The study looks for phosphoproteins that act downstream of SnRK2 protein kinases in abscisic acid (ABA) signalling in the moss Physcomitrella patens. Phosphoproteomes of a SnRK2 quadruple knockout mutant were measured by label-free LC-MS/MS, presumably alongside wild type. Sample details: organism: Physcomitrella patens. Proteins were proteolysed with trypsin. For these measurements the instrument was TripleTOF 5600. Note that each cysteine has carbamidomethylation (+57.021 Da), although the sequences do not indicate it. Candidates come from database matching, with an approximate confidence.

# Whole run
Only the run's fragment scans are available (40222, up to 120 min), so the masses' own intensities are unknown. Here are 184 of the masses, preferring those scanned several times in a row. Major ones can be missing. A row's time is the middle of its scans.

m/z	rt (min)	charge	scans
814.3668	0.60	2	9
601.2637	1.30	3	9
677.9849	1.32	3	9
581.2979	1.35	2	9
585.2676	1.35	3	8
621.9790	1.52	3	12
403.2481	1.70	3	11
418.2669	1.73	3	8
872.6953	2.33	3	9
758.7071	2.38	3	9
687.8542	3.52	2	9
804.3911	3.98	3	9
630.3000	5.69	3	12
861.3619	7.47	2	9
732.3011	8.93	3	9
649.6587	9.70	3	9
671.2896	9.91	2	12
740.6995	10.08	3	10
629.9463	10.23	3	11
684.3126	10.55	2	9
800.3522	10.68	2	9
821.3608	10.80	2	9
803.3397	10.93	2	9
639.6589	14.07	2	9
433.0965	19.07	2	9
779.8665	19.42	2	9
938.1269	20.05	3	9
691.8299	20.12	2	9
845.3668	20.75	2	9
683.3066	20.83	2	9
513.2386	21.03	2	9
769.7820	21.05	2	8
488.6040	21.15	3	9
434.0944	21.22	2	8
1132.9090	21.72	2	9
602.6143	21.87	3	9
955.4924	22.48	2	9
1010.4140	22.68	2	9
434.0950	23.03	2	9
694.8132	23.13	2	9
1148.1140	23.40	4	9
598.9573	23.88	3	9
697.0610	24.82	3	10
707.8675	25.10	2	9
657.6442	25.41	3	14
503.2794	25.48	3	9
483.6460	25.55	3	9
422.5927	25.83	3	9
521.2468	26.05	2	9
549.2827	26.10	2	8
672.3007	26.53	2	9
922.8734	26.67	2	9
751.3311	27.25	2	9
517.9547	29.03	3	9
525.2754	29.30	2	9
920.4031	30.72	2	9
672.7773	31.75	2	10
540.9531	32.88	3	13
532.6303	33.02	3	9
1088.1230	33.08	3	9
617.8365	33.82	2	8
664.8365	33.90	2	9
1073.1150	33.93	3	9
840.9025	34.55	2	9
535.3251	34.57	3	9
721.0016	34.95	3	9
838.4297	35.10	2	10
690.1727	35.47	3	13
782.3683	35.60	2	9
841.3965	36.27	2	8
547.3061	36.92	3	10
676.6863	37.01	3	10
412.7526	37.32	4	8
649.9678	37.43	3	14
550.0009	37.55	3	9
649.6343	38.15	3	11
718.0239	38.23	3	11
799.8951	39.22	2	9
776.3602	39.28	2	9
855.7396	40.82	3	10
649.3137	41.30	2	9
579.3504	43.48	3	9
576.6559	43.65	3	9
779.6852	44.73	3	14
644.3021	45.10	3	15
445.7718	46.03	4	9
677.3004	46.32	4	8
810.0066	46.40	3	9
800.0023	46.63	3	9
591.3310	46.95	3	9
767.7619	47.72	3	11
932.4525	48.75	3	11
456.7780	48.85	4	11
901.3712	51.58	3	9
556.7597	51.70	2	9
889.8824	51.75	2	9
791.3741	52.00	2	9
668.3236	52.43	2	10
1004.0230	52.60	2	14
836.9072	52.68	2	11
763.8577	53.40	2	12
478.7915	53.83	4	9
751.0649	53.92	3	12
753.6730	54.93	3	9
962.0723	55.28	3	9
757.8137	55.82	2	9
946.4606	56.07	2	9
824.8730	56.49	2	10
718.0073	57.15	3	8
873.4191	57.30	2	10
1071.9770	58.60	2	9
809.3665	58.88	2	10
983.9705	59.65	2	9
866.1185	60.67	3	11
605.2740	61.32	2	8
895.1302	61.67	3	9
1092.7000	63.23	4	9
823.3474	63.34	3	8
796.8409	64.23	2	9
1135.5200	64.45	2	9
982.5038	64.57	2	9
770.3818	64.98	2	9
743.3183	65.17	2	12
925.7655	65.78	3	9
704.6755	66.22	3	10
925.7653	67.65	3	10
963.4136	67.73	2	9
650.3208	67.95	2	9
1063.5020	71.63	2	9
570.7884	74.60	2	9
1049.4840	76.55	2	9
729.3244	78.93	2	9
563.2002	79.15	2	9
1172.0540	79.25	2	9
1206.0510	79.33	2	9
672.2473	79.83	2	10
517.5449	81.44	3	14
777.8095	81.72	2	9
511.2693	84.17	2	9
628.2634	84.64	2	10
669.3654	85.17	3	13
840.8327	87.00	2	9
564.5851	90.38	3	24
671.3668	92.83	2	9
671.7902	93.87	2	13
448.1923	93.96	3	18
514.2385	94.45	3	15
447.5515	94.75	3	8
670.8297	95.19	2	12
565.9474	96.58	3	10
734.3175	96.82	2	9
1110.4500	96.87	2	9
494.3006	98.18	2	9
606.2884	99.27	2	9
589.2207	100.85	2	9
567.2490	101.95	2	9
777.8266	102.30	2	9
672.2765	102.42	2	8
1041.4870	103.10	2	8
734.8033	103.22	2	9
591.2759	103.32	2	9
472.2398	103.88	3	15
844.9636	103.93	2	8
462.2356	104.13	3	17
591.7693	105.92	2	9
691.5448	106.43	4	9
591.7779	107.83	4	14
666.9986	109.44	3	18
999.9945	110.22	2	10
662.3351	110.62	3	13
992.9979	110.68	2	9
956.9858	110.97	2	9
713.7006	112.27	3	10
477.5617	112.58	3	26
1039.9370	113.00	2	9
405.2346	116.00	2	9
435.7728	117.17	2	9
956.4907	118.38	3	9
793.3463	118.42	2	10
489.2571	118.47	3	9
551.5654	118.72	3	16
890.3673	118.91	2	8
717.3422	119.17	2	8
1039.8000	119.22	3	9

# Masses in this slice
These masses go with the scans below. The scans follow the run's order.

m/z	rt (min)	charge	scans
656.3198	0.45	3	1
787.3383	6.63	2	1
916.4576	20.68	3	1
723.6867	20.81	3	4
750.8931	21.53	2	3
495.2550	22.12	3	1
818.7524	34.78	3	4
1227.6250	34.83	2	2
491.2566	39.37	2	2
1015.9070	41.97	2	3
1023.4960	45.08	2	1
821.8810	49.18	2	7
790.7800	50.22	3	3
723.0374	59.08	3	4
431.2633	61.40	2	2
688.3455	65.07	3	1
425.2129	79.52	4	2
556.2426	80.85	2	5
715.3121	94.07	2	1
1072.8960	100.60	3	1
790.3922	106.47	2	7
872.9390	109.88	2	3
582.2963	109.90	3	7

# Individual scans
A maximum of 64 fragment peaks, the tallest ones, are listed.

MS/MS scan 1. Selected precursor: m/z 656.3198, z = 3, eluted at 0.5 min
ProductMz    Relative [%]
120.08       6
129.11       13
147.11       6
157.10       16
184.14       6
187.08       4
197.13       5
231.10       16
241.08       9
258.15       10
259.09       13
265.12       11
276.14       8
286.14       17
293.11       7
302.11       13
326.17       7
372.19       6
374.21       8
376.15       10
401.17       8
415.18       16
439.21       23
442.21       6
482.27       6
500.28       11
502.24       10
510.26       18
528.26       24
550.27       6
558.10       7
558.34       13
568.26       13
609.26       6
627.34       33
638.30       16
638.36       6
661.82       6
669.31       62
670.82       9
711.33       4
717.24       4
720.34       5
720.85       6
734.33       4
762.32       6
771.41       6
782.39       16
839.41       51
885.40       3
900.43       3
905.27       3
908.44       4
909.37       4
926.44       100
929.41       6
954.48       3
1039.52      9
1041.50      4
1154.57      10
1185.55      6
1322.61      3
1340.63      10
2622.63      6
Potential peptides:
1. GVEEIVGEDLSGLTEYEK, 0.99
Annotated peaks: 147.11 is y1+, 157.10 is b2+, 231.10 is internal-TE, 258.15 is a3+, 259.09 is internal-EE, 286.14 is b3+, 415.18 is b4+, 439.21 is y3+, 510.26 is b5-H2O+, 528.26 is b5+, 568.26 is y4+, 627.34 is b6+, 661.82 is y12-H2O++, 669.31 is y5+, 670.82 is y12++, 711.33 is y13-H2O++, 720.34 is y13++, 782.39 is y6+, 839.41 is y7+, 908.44 is y8-H2O+, 926.44 is y8+, 1039.52 is y9+, 1041.50 is b10+, 1154.57 is y10+, 1185.55 is b12+, 1322.61 is y12-H2O+, 1340.63 is y12+

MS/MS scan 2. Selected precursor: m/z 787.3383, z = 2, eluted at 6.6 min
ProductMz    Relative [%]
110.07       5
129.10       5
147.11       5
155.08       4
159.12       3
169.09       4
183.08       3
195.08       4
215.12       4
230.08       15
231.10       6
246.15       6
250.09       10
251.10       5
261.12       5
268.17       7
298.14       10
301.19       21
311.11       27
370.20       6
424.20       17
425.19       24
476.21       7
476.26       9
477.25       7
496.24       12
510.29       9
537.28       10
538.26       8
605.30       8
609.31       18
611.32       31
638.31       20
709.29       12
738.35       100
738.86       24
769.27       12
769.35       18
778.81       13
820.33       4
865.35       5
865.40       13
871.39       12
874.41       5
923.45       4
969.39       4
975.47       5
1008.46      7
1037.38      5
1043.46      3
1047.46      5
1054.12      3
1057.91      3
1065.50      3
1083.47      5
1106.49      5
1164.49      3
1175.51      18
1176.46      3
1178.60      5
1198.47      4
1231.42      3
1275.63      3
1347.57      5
Potential peptides:
1. [Acetyl]-SAPLGHMEPSGS[Phospho]PGK, 0.98
Annotated peaks: 110.07 is imm. H, 147.11 is y1+, 183.08 is b2-H2O+, 268.17 is internal-PLG, 298.14 is b3+, 301.19 is y3+, 370.20 is y4-H3PO4+, 605.30 is b6+, 611.32 is y7-H3PO4+, 638.31 is y13-H3PO4++, 709.29 is y7+, 738.35 is p-H3PO4++, 820.33 is y8-H2O+, 865.40 is b8+, 871.39 is y9-H3PO4+, 969.39 is y9+, 1008.46 is y10-H3PO4+, 1106.49 is b11+, 1175.51 is b12-H3PO4+, 1275.63 is y13-H3PO4+

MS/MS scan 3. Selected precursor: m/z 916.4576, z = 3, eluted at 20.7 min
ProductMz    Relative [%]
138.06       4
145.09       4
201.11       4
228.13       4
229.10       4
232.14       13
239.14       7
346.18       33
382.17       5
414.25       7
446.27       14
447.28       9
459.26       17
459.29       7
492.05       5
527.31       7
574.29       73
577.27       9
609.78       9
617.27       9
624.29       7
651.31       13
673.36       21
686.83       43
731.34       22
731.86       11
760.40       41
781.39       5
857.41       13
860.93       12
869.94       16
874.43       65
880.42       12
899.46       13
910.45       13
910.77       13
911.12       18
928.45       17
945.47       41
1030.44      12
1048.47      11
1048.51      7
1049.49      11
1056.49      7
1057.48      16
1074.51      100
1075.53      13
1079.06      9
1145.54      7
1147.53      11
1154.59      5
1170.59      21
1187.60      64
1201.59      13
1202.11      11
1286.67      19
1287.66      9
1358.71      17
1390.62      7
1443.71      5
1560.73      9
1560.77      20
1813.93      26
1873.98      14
Potential peptides:
1. TASEGGFVNNAVATAAVLEANSVDINGR, 0.90
Annotated peaks: 228.13 is internal-IN, 232.14 is y2+, 346.18 is y3+, 574.29 is y5+, 673.36 is y6+, 731.34 is b8-H2O+, 760.40 is y7+, 857.41 is y8-NH3+, 874.43 is y8+, 910.45 is p-H2O+++, 910.77 is p-NH3+++, 928.45 is y9-NH3+, 945.47 is y9+, 1030.44 is b11-H2O+, 1048.47 is b11+, 1056.49 is y10-H2O+, 1057.48 is y10-NH3+, 1074.51 is y10+, 1147.53 is b12+, 1187.60 is y11+, 1286.67 is y12+, 1443.71 is b16-H2O+, 1560.77 is b17+

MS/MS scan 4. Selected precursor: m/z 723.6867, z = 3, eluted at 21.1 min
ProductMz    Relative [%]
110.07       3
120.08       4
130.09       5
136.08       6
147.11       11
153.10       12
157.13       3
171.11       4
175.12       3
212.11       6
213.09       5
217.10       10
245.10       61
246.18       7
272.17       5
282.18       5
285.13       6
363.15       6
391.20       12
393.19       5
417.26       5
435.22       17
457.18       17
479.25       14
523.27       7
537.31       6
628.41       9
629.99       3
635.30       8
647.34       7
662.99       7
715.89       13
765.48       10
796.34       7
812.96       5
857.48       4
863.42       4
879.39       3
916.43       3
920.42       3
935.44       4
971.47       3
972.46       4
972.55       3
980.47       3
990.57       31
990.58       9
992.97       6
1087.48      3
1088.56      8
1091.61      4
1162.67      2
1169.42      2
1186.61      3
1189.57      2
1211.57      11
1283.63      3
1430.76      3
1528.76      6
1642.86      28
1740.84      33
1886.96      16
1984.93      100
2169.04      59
Potential peptides:
1. LAPM[Oxidation]PDPNGATPQHVS[Phospho]TIVK, 0.65
2. LAPM[Oxidation]PDPNGATPQHVST[Phospho]IVK, 0.35
These differ only in where the modification sits.
Annotated peaks (first sequence): 110.07 is imm. H, 130.09 is y1-NH3+, 147.11 is y1+, 157.13 is a2+, 213.09 is internal-PD, 217.10 is internal-PM[Oxidation]-CO, 245.10 is internal-PM[Oxidation], 457.18 is internal-PM[Oxidation]PD, 628.41 is y6-H3PO4+, 715.89 is y14-H3PO4++, 935.44 is y17-H2O++, 980.47 is b10+, 990.57 is y9-H3PO4+, 992.97 is y18++, 1088.56 is y9+, 1162.67 is y11-H3PO4+, 1528.76 is y14+, 1642.86 is y16-H3PO4+, 1740.84 is y16+, 1886.96 is y18-H3PO4+, 1984.93 is y18+, 2169.04 is p+

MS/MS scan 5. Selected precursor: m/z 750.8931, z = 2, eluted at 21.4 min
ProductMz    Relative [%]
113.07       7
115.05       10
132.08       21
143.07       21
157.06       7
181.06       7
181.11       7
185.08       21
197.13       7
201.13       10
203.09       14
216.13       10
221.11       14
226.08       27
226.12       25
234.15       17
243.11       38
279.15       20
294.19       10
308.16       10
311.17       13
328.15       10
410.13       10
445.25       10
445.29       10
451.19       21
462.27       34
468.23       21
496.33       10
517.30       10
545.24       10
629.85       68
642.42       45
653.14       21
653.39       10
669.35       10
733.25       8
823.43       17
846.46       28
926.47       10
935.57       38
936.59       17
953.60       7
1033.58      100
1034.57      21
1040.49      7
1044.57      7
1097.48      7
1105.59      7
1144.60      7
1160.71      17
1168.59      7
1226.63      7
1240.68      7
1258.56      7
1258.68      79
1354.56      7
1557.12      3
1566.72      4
Potential peptides:
1. NQPQPLT[Phospho]PVLVSK, 0.99
Annotated peaks: 226.08 is b2-NH3+, 226.12 is internal-QP, 234.15 is y2+, 243.11 is b2+, 451.19 is b4-NH3+, 468.23 is b4+, 517.30 is y9++, 629.85 is y11++, 642.42 is y6+, 823.43 is y7+, 1033.58 is y9+, 1144.60 is y10-NH3+, 1160.71 is y11-H3PO4+, 1168.59 is b10+, 1240.68 is y11-H2O+, 1258.68 is y11+

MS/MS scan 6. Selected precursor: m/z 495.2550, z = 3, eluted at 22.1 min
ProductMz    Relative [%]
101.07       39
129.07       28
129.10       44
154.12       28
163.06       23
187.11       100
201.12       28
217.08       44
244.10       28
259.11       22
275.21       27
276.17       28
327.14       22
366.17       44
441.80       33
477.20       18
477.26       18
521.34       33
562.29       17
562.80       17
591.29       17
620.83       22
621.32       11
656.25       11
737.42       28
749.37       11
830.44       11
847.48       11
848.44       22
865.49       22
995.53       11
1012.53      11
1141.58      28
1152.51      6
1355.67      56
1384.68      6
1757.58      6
Potential peptides:
1. GADVEFQSEVFKK, 0.90
Annotated peaks: 101.07 is a2+, 129.07 is b2+, 244.10 is b3+, 275.21 is y2+, 521.34 is y4+, 562.29 is y9-H2O++, 620.83 is y10++, 737.42 is y6+, 847.48 is y7-H2O+, 848.44 is y7-NH3+, 865.49 is y7+, 995.53 is y8-NH3+, 1012.53 is y8+, 1141.58 is y9+, 1355.67 is y11+

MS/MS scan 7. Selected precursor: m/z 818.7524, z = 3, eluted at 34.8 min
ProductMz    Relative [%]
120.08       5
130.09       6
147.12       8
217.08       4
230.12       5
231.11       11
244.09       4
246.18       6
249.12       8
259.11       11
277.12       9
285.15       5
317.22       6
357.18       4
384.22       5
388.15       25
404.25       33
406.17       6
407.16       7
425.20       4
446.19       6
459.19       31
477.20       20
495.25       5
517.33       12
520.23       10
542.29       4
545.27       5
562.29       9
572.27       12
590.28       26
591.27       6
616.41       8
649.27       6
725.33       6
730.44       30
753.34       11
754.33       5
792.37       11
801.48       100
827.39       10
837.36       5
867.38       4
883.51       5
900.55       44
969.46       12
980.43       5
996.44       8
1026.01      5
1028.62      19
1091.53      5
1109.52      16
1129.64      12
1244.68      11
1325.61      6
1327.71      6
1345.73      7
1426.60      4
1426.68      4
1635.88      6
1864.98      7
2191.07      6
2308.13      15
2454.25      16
Potential peptides:
1. EFEAIYNELTDTQVANVISAVK, 0.99
Annotated peaks: 120.08 is imm. F, 130.09 is y1-NH3+, 147.12 is y1+, 230.12 is internal-TQ, 246.18 is y2+, 249.12 is a2+, 259.11 is b2-H2O+, 277.12 is b2+, 285.15 is internal-VAN, 317.22 is y3+, 388.15 is b3-H2O+, 404.25 is y4+, 406.17 is b3+, 407.16 is internal-YNE, 446.19 is internal-TDTQ, 459.19 is b4-H2O+, 477.20 is b4+, 517.33 is y5+, 572.27 is b5-H2O+, 590.28 is b5+, 616.41 is y6+, 730.44 is y7+, 753.34 is b6+, 801.48 is y8+, 867.38 is b7+, 883.51 is y9-NH3+, 900.55 is y9+, 996.44 is b8+, 1028.62 is y10+, 1109.52 is b9+, 1129.64 is y11+, 1244.68 is y12+, 1325.61 is b11+, 1327.71 is y13-H2O+, 1345.73 is y13+, 1864.98 is y17+, 2191.07 is b20-H2O+, 2308.13 is b21+, 2454.25 is p+

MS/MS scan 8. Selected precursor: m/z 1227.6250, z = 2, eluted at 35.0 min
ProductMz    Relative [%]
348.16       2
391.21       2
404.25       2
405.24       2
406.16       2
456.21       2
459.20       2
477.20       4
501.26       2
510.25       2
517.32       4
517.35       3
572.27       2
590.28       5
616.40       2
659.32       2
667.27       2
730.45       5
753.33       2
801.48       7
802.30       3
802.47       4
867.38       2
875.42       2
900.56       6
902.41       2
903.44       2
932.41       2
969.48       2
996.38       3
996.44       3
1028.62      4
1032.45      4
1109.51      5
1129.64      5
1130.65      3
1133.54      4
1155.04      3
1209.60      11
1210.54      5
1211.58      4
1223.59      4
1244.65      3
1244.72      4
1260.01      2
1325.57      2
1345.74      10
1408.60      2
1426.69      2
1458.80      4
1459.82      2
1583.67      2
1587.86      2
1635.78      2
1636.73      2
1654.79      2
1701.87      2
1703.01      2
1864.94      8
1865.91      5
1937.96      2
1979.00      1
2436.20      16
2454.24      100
The same neutral mass as scan 7, in a different charge state and at about the same time. Recurring here: that scan's y4+, y6+, y7+, y8+, y9+, y10+, y11+ and y13+.
Potential peptides:
1. EFEAIYNELTDTQVANVISAVK, 0.99
Annotated peaks: 348.16 is internal-FEA, 404.25 is y4+, 406.16 is b3+, 477.20 is b4+, 572.27 is b5-H2O+, 590.28 is b5+, 616.40 is y6+, 730.45 is y7+, 753.33 is b6+, 801.48 is y8+, 867.38 is b7+, 900.56 is y9+, 996.44 is b8+, 1028.62 is y10+, 1109.51 is b9+, 1129.64 is y11+, 1210.54 is b10+, 1325.57 is b11+, 1345.74 is y13+, 1408.60 is b12-H2O+, 1458.80 is y14+, 1587.86 is y15+, 1635.78 is b14-H2O+, 1636.73 is b14-NH3+, 1701.87 is y16+, 1864.94 is y17+, 2454.24 is p+

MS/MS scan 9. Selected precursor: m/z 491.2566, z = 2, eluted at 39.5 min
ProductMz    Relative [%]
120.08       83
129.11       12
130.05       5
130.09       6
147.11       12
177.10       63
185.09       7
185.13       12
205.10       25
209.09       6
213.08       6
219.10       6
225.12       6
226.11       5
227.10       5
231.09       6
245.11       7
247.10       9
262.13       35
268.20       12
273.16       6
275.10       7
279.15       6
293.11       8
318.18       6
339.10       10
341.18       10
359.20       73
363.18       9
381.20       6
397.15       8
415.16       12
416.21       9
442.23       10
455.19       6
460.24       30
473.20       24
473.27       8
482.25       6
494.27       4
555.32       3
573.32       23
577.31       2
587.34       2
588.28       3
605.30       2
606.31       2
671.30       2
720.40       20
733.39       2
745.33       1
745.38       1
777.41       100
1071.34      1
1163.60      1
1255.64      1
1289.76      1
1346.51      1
Potential peptides:
1. GFGFITPDK, 0.99
Annotated peaks: 120.08 is imm. F, 130.09 is y1-NH3+, 147.11 is y1+, 177.10 is a2+, 205.10 is b2+, 245.11 is y2-NH3+, 341.18 is y3-H2O+, 359.20 is y3+, 442.23 is y4-H2O+, 460.24 is y4+, 482.25 is p-H2O++, 555.32 is y5-H2O+, 573.32 is y5+, 605.30 is b6-H2O+, 720.40 is y6+, 777.41 is y7+

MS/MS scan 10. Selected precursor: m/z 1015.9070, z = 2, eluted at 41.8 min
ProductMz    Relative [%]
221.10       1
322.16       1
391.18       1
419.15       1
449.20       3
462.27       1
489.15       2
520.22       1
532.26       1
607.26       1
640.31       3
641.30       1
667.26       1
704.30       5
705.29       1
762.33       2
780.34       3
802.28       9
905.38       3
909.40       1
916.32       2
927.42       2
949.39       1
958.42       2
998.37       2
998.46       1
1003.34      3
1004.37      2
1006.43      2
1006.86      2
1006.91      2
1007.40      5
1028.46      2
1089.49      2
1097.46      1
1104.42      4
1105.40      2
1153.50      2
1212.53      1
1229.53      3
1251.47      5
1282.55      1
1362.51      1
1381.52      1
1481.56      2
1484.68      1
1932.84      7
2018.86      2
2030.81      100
Potential peptides:
1. YGLDTTEFTSNPSES[Phospho]M[Oxidation]R, 0.98
Annotated peaks: 322.16 is y2+, 391.18 is y3-H3PO4+, 449.20 is b4+, 489.15 is y3+, 520.22 is y4-H3PO4+, 607.26 is y5-H3PO4+, 704.30 is y6-H3PO4+, 762.33 is b7-H2O+, 780.34 is b7+, 802.28 is y6+, 905.38 is y8-H3PO4+, 909.40 is b8-H2O+, 916.32 is y7+, 927.42 is b8+, 1003.34 is y8+, 1006.43 is y9-H3PO4+, 1006.91 is p-H2O++, 1007.40 is p-NH3++, 1028.46 is b9+, 1097.46 is b10-H2O+, 1104.42 is y9+, 1153.50 is y10-H3PO4+, 1229.53 is b11+, 1251.47 is y10+, 1282.55 is y11-H3PO4+, 1362.51 is y11-H2O+, 1481.56 is y12+, 2030.81 is p+

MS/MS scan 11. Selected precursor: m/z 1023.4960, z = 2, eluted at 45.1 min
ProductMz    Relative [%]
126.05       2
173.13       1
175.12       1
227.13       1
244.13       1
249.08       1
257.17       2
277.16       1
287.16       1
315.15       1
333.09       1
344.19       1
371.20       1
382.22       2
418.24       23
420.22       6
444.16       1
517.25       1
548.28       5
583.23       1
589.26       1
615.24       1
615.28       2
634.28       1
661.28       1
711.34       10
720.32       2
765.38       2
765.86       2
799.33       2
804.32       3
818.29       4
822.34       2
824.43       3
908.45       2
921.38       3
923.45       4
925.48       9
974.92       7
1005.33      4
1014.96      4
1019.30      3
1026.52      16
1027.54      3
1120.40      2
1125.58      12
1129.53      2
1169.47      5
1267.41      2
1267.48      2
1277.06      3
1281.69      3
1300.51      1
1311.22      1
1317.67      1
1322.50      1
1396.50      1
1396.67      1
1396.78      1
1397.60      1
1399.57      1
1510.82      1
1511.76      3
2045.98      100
Potential peptides:
1. TVSTM[Oxidation]NDGVVTTLYQSTGR, 0.99
Annotated peaks: 175.12 is y1+, 420.22 is y4+, 548.28 is y5+, 711.34 is y6+, 804.32 is b8-H2O+, 822.34 is b8+, 824.43 is y7+, 908.45 is y8-NH3+, 923.45 is y17++, 925.48 is y8+, 1026.52 is y9+, 1125.58 is y10+, 1281.69 is y12+, 2045.98 is p+

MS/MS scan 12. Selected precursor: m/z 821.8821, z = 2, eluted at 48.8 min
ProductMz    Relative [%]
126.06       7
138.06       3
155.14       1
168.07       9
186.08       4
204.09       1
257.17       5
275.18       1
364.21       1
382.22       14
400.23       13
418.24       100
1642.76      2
Potential peptides: no peptide assigned

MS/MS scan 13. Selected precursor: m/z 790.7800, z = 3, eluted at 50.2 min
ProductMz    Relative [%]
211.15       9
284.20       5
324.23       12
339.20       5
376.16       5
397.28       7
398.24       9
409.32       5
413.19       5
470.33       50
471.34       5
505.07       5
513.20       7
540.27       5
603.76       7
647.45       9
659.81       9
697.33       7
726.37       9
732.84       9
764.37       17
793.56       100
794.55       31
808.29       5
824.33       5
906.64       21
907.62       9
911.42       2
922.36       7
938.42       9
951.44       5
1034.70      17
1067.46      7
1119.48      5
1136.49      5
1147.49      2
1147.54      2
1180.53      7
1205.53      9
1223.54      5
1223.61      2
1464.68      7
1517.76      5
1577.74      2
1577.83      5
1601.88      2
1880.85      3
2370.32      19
Potential peptides:
1. VLLAAVLLLSAAALAPAAAAADAS[Phospho]R, 0.40
Annotated peaks: 284.20 is internal-AVL, 397.28 is b4+, 732.84 is y16++, 793.56 is b8+, 906.64 is b9+, 1464.68 is y16+, 1577.74 is y17+, 2370.32 is p+

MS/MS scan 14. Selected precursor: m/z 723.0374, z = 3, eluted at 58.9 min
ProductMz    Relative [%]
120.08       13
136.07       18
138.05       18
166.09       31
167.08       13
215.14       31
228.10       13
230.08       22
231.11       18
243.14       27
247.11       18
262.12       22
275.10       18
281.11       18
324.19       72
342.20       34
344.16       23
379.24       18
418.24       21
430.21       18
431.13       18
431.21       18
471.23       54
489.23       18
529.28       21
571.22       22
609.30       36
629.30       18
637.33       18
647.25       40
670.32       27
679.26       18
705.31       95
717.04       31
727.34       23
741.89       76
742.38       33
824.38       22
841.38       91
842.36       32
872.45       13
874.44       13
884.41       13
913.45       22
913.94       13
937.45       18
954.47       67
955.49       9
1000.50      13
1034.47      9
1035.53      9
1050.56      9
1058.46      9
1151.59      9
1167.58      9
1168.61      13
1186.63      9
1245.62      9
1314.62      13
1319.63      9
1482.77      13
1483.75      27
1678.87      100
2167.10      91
Potential peptides:
1. EIVM[Oxidation]PVPAFNVINGGSHAGNK, 0.90
Annotated peaks: 120.08 is imm. F, 215.14 is a2+, 243.14 is y2-H2O+, 247.11 is internal-VM[Oxidation], 324.19 is b3-H2O+, 342.20 is b3+, 344.16 is internal-VM[Oxidation]P, 430.21 is internal-PAFN, 471.23 is b4-H2O+, 489.23 is b4+, 609.30 is y18+++, 670.32 is y7+, 717.04 is p-H2O+++, 727.34 is y8+, 741.89 is y15++, 824.38 is y9-NH3+, 841.38 is y9+, 913.45 is y18++, 937.45 is y10-NH3+, 954.47 is y10+, 1000.50 is b9+, 1035.53 is y11-H2O+, 1050.56 is b10-CH4SO+, 1167.58 is y12+, 1314.62 is y13+, 1482.77 is y15+, 1678.87 is y17+

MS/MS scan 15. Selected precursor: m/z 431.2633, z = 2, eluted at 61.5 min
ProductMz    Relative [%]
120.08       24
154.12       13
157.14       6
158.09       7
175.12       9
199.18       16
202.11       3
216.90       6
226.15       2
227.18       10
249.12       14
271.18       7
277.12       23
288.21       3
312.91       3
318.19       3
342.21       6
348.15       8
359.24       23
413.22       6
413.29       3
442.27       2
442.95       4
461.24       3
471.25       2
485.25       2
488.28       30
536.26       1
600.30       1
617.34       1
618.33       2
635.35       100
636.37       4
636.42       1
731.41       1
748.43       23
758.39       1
Potential peptides:
1. LLFEALR, 0.75
Annotated peaks: 120.08 is imm. F, 158.09 is y1-NH3+, 199.18 is a2+, 227.18 is b2+, 249.12 is internal-FE-CO, 271.18 is y2-NH3+, 277.12 is internal-FE, 318.19 is y5++, 342.21 is y3-NH3+, 348.15 is internal-FEA, 359.24 is y3+, 461.24 is internal-LFEA, 471.25 is y4-NH3+, 488.28 is y4+, 617.34 is y5-H2O+, 618.33 is y5-NH3+, 635.35 is y5+, 731.41 is y6-NH3+, 748.43 is y6+

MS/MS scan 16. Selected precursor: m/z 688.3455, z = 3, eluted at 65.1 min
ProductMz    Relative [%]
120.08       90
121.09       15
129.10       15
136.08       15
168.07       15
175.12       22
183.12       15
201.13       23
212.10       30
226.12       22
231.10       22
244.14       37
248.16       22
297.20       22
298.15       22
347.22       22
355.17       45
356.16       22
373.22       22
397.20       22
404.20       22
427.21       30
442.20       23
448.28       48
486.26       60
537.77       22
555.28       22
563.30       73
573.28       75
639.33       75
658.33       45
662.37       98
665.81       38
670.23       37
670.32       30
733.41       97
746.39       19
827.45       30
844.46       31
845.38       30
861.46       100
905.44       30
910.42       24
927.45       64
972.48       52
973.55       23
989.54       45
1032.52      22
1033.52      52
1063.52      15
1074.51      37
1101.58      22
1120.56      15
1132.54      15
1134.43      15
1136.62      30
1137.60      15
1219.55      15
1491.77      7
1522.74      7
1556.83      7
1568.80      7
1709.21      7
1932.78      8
Potential peptides:
1. DKIESPEQFQQAVDTVTK, 0.99
Annotated peaks: 120.08 is imm. F, 201.13 is internal-TV, 226.12 is b2-H2O+, 248.16 is y2+, 448.28 is y4+, 486.26 is b4+, 555.28 is b5-H2O+, 563.30 is y5+, 573.28 is b5+, 662.37 is y6+, 665.81 is b11++, 733.41 is y7+, 861.46 is y8+, 910.42 is b8-NH3+, 927.45 is b8+, 989.54 is y9+, 1074.51 is b9+

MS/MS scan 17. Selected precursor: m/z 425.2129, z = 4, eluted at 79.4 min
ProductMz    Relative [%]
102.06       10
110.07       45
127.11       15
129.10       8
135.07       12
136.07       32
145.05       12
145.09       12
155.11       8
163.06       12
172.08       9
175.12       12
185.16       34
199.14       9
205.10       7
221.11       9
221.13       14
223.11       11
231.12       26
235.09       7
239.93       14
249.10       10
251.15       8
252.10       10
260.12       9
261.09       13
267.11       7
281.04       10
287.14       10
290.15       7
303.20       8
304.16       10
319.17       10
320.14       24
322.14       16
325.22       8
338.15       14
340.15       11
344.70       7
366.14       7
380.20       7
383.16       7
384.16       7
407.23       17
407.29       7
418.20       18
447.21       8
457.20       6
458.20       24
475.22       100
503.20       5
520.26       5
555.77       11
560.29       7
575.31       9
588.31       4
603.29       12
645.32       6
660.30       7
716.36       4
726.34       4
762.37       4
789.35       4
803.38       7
Potential peptides:
1. KHAEHISSYGLGNER, 0.90
Annotated peaks: 102.06 is imm. E, 110.07 is imm. H, 136.07 is imm. Y, 175.12 is y1+, 287.14 is y2-NH3+, 304.16 is y2+, 338.15 is internal-HAE, 418.20 is y3+, 458.20 is y4-NH3+, 475.22 is y4+, 555.77 is b10++, 575.31 is a5+, 588.31 is y5+, 603.29 is b5+, 645.32 is y6+, 762.37 is b14++

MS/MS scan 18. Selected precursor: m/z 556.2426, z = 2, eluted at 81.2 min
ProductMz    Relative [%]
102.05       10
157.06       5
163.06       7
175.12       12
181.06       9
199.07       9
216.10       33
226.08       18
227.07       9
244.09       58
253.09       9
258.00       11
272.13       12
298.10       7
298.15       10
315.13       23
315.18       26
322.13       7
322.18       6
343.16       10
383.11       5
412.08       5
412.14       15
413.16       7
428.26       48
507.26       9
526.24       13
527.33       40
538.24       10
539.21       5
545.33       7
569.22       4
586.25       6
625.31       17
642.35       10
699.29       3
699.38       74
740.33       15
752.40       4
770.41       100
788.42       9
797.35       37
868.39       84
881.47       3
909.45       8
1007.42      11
Potential peptides:
1. NEAGDVIGT[Phospho]R, 0.99
Annotated peaks: 102.05 is imm. E, 175.12 is y1+, 216.10 is a2+, 226.08 is b2-H2O+, 227.07 is b2-NH3+, 244.09 is b2+, 298.10 is b3-NH3+, 315.13 is b3+, 343.16 is internal-AGDV, 413.16 is y3+, 428.26 is y4-H3PO4+, 507.26 is p-H3PO4++, 526.24 is y4+, 527.33 is y5-H3PO4+, 569.22 is b6-NH3+, 586.25 is b6+, 625.31 is y5+, 642.35 is y6-H3PO4+, 699.38 is y7-H3PO4+, 740.33 is y6+, 770.41 is y8-H3PO4+, 797.35 is y7+, 868.39 is y8+

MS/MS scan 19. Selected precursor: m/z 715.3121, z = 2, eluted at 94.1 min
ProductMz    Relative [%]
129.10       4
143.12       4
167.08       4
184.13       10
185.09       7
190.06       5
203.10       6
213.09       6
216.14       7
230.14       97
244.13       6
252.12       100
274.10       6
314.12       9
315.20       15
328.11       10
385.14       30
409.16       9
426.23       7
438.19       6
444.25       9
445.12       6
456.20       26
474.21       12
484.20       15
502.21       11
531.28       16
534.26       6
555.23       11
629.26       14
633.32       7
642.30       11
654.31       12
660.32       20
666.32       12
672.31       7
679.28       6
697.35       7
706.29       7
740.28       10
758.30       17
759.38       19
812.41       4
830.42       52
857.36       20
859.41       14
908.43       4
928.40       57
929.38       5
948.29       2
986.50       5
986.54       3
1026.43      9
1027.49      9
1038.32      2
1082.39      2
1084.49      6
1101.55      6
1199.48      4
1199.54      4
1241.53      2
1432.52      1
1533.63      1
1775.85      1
Potential peptides:
1. ETDGVAVESEVS[Phospho]K, 0.90
Annotated peaks: 129.10 is y1-H2O+, 203.10 is a2+, 216.14 is y2-H3PO4+, 274.10 is internal-TDG, 315.20 is y3-H3PO4+, 328.11 is b3-H2O+, 385.14 is b4-H2O+, 444.25 is y4-H3PO4+, 484.20 is b5-H2O+, 502.21 is b5+, 531.28 is y5-H3PO4+, 555.23 is b6-H2O+, 629.26 is y5+, 654.31 is b7-H2O+, 660.32 is y6-H3PO4+, 666.32 is p-H3PO4++, 672.31 is b7+, 706.29 is p-H2O++, 740.28 is y6-H2O+, 758.30 is y6+, 759.38 is y7-H3PO4+, 830.42 is y8-H3PO4+, 857.36 is y7+, 928.40 is y8+, 986.50 is y10-H3PO4+, 1027.49 is y9+, 1084.49 is y10+, 1101.55 is y11-H3PO4+, 1199.54 is y11+

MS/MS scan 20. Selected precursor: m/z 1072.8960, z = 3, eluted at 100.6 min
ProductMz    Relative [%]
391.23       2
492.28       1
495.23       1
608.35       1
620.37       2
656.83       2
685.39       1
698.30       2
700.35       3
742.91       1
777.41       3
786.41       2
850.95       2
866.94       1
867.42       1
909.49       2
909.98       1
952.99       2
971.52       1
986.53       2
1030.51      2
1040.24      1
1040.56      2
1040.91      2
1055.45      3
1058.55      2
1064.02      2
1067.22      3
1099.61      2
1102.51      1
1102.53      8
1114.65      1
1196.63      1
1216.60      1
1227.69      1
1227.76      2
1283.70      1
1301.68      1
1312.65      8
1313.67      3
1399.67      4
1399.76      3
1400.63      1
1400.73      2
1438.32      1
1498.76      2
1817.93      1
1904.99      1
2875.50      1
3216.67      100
Potential peptides:
1. KPPPVTPPTQAIAADSFVSPLPGIHSISS[Phospho]PK, 0.60
2. KPPPVTPPTQAIAADSFVSPLPGIHSIS[Phospho]SPK, 0.15
3. KPPPVTPPTQAIAADSFVSPLPGIHS[Phospho]ISSPK, 0.15
These differ only in where the modification sits.
Annotated peaks (first sequence): 492.28 is internal-PPPVT, 620.37 is b6+, 656.83 is y12++, 685.39 is b14++, 698.30 is y6+, 700.35 is y13++, 742.91 is b15++, 777.41 is b16-H2O++, 786.41 is b16++, 850.95 is b17-H2O++, 866.94 is y16++, 909.49 is b18++, 952.99 is b19++, 1040.24 is p-H3PO4+++, 1067.22 is p-NH3+++, 1102.53 is y10+, 1114.65 is b11+, 1227.69 is b12+, 1312.65 is y12+, 1399.67 is y13+, 1498.76 is y14+, 1817.93 is b18+, 1904.99 is b19+, 2875.50 is b29-H3PO4+, 3216.67 is p+

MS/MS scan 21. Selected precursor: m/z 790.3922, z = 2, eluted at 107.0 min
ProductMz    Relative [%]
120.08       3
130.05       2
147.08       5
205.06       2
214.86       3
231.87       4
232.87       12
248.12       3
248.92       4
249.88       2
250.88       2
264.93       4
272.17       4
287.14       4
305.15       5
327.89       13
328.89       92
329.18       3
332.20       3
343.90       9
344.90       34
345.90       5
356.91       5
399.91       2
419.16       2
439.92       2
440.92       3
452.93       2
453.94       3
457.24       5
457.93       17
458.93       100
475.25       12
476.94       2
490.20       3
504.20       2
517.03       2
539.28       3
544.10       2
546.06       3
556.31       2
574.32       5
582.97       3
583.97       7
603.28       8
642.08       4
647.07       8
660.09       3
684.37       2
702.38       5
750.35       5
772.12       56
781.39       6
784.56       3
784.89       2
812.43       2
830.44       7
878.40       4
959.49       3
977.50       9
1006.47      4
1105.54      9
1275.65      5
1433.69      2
Potential peptides:
1. GM[Oxidation]VDALFQGAVGLGTQ, 0.99
Annotated peaks: 120.08 is imm. F, 130.05 is y1-NH3+, 147.08 is y1+, 205.06 is b2+, 248.12 is y2+, 287.14 is y3-H2O+, 305.15 is y3+, 329.18 is internal-GLGT, 419.16 is b4+, 457.24 is y5-H2O+, 475.25 is y5+, 490.20 is b5+, 539.28 is b6-CH4SO+, 556.31 is y6-H2O+, 574.32 is y6+, 603.28 is b6+, 684.37 is y8-H2O+, 702.38 is y8+, 750.35 is b7+, 781.39 is p-H2O++, 812.43 is y9-H2O+, 830.44 is y9+, 878.40 is b8+, 959.49 is y10-H2O+, 977.50 is y10+, 1006.47 is b10+, 1105.54 is b11+, 1275.65 is b13+

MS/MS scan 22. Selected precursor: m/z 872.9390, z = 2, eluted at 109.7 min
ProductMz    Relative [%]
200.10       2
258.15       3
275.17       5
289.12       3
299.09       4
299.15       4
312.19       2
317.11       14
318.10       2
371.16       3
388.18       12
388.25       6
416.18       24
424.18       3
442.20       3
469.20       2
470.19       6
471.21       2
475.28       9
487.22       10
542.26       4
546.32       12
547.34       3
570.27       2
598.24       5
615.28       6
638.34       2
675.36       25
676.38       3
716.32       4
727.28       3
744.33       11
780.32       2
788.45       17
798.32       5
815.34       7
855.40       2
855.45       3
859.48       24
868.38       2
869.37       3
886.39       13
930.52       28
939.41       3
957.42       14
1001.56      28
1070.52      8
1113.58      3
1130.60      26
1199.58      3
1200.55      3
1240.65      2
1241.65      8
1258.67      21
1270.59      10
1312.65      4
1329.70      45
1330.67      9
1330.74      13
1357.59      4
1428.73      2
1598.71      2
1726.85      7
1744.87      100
Potential peptides:
1. DSNVAQEAAALEASLQK, 0.99
Annotated peaks: 200.10 is internal-AQ, 258.15 is y2-NH3+, 275.17 is y2+, 289.12 is a3+, 299.09 is b3-H2O+, 317.11 is b3+, 388.18 is a4+, 388.25 is y3+, 416.18 is b4+, 469.20 is b5-H2O+, 470.19 is b5-NH3+, 487.22 is b5+, 546.32 is y5+, 598.24 is b6-NH3+, 615.28 is b6+, 675.36 is y6+, 716.32 is a7+, 727.28 is b7-NH3+, 744.33 is b7+, 788.45 is y7+, 798.32 is b8-NH3+, 815.34 is b8+, 859.48 is y8+, 868.38 is b9-H2O+, 869.37 is b9-NH3+, 886.39 is b9+, 930.52 is y9+, 939.41 is b10-H2O+, 957.42 is b10+, 1001.56 is y10+, 1070.52 is b11+, 1113.58 is y11-NH3+, 1130.60 is y11+, 1199.58 is b12+, 1240.65 is y12-H2O+, 1241.65 is y12-NH3+, 1258.67 is y12+, 1270.59 is b13+, 1312.65 is y13-NH3+, 1329.70 is y13+, 1744.87 is p+

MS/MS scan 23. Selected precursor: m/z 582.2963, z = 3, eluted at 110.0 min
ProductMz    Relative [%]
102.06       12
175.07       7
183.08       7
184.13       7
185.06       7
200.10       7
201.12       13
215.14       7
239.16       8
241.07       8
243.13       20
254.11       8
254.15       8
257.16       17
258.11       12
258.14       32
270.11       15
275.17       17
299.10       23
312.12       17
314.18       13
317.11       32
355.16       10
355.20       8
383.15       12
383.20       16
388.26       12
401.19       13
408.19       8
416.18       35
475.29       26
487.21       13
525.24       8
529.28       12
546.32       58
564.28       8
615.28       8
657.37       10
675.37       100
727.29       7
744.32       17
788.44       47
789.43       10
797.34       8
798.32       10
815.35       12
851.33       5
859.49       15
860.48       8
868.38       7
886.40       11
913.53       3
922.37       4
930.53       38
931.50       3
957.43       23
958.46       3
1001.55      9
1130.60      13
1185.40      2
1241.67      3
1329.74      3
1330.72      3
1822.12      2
Same neutral mass as scan 22, in a different charge state and at about the same time. Shared peaks include scan 22's y3+, y5+, y6+, y7+, y8+, y9+, y10+ and y11+.
Potential peptides:
1. DSNVAQEAAALEASLQK, 0.99
Annotated peaks: 175.07 is a2+, 215.14 is internal-LE-CO, 243.13 is internal-LE, 257.16 is y2-H2O+, 258.14 is y2-NH3+, 275.17 is y2+, 299.10 is b3-H2O+, 317.11 is b3+, 388.26 is y3+, 416.18 is b4+, 475.29 is y4+, 487.21 is b5+, 546.32 is y5+, 615.28 is b6+, 675.37 is y6+, 727.29 is b7-NH3+, 744.32 is b7+, 788.44 is y7+, 797.34 is b8-H2O+, 798.32 is b8-NH3+, 815.35 is b8+, 859.49 is y8+, 868.38 is b9-H2O+, 886.40 is b9+, 930.53 is y9+, 957.43 is b10+, 1001.55 is y10+, 1130.60 is y11+

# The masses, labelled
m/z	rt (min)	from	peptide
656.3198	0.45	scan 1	GVEEIVGEDLSGLTEYEK
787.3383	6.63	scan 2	[Acetyl]-SAPLGHMEPSGS[Phospho]PGK
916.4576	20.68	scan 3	TASEGGFVNNAVATAAVLEANSVDINGR
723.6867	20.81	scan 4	LAPM[Oxidation]PDPNGATPQHVS[Phospho]TIVK (site uncertain)
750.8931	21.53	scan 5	NQPQPLT[Phospho]PVLVSK
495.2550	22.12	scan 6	GADVEFQSEVFKK
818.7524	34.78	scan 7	EFEAIYNELTDTQVANVISAVK
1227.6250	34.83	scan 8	EFEAIYNELTDTQVANVISAVK
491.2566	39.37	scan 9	GFGFITPDK
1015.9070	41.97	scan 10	YGLDTTEFTSNPSES[Phospho]M[Oxidation]R
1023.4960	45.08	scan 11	TVSTM[Oxidation]NDGVVTTLYQSTGR
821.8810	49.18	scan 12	unknown
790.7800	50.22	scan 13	VLLAAVLLLSAAALAPAAAAADAS[Phospho]R (only a guess)
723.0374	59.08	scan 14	EIVM[Oxidation]PVPAFNVINGGSHAGNK
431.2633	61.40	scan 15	LLFEALR (uncertain)
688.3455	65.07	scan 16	DKIESPEQFQQAVDTVTK
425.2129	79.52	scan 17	KHAEHISSYGLGNER
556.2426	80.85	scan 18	NEAGDVIGT[Phospho]R
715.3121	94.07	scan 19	ETDGVAVESEVS[Phospho]K
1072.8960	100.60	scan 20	KPPPVTPPTQAIAADSFVSPLPGIHSISS[Phospho]PK (site uncertain)
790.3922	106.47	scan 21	GM[Oxidation]VDALFQGAVGLGTQ
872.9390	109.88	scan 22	DSNVAQEAAALEASLQK
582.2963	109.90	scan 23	DSNVAQEAAALEASLQK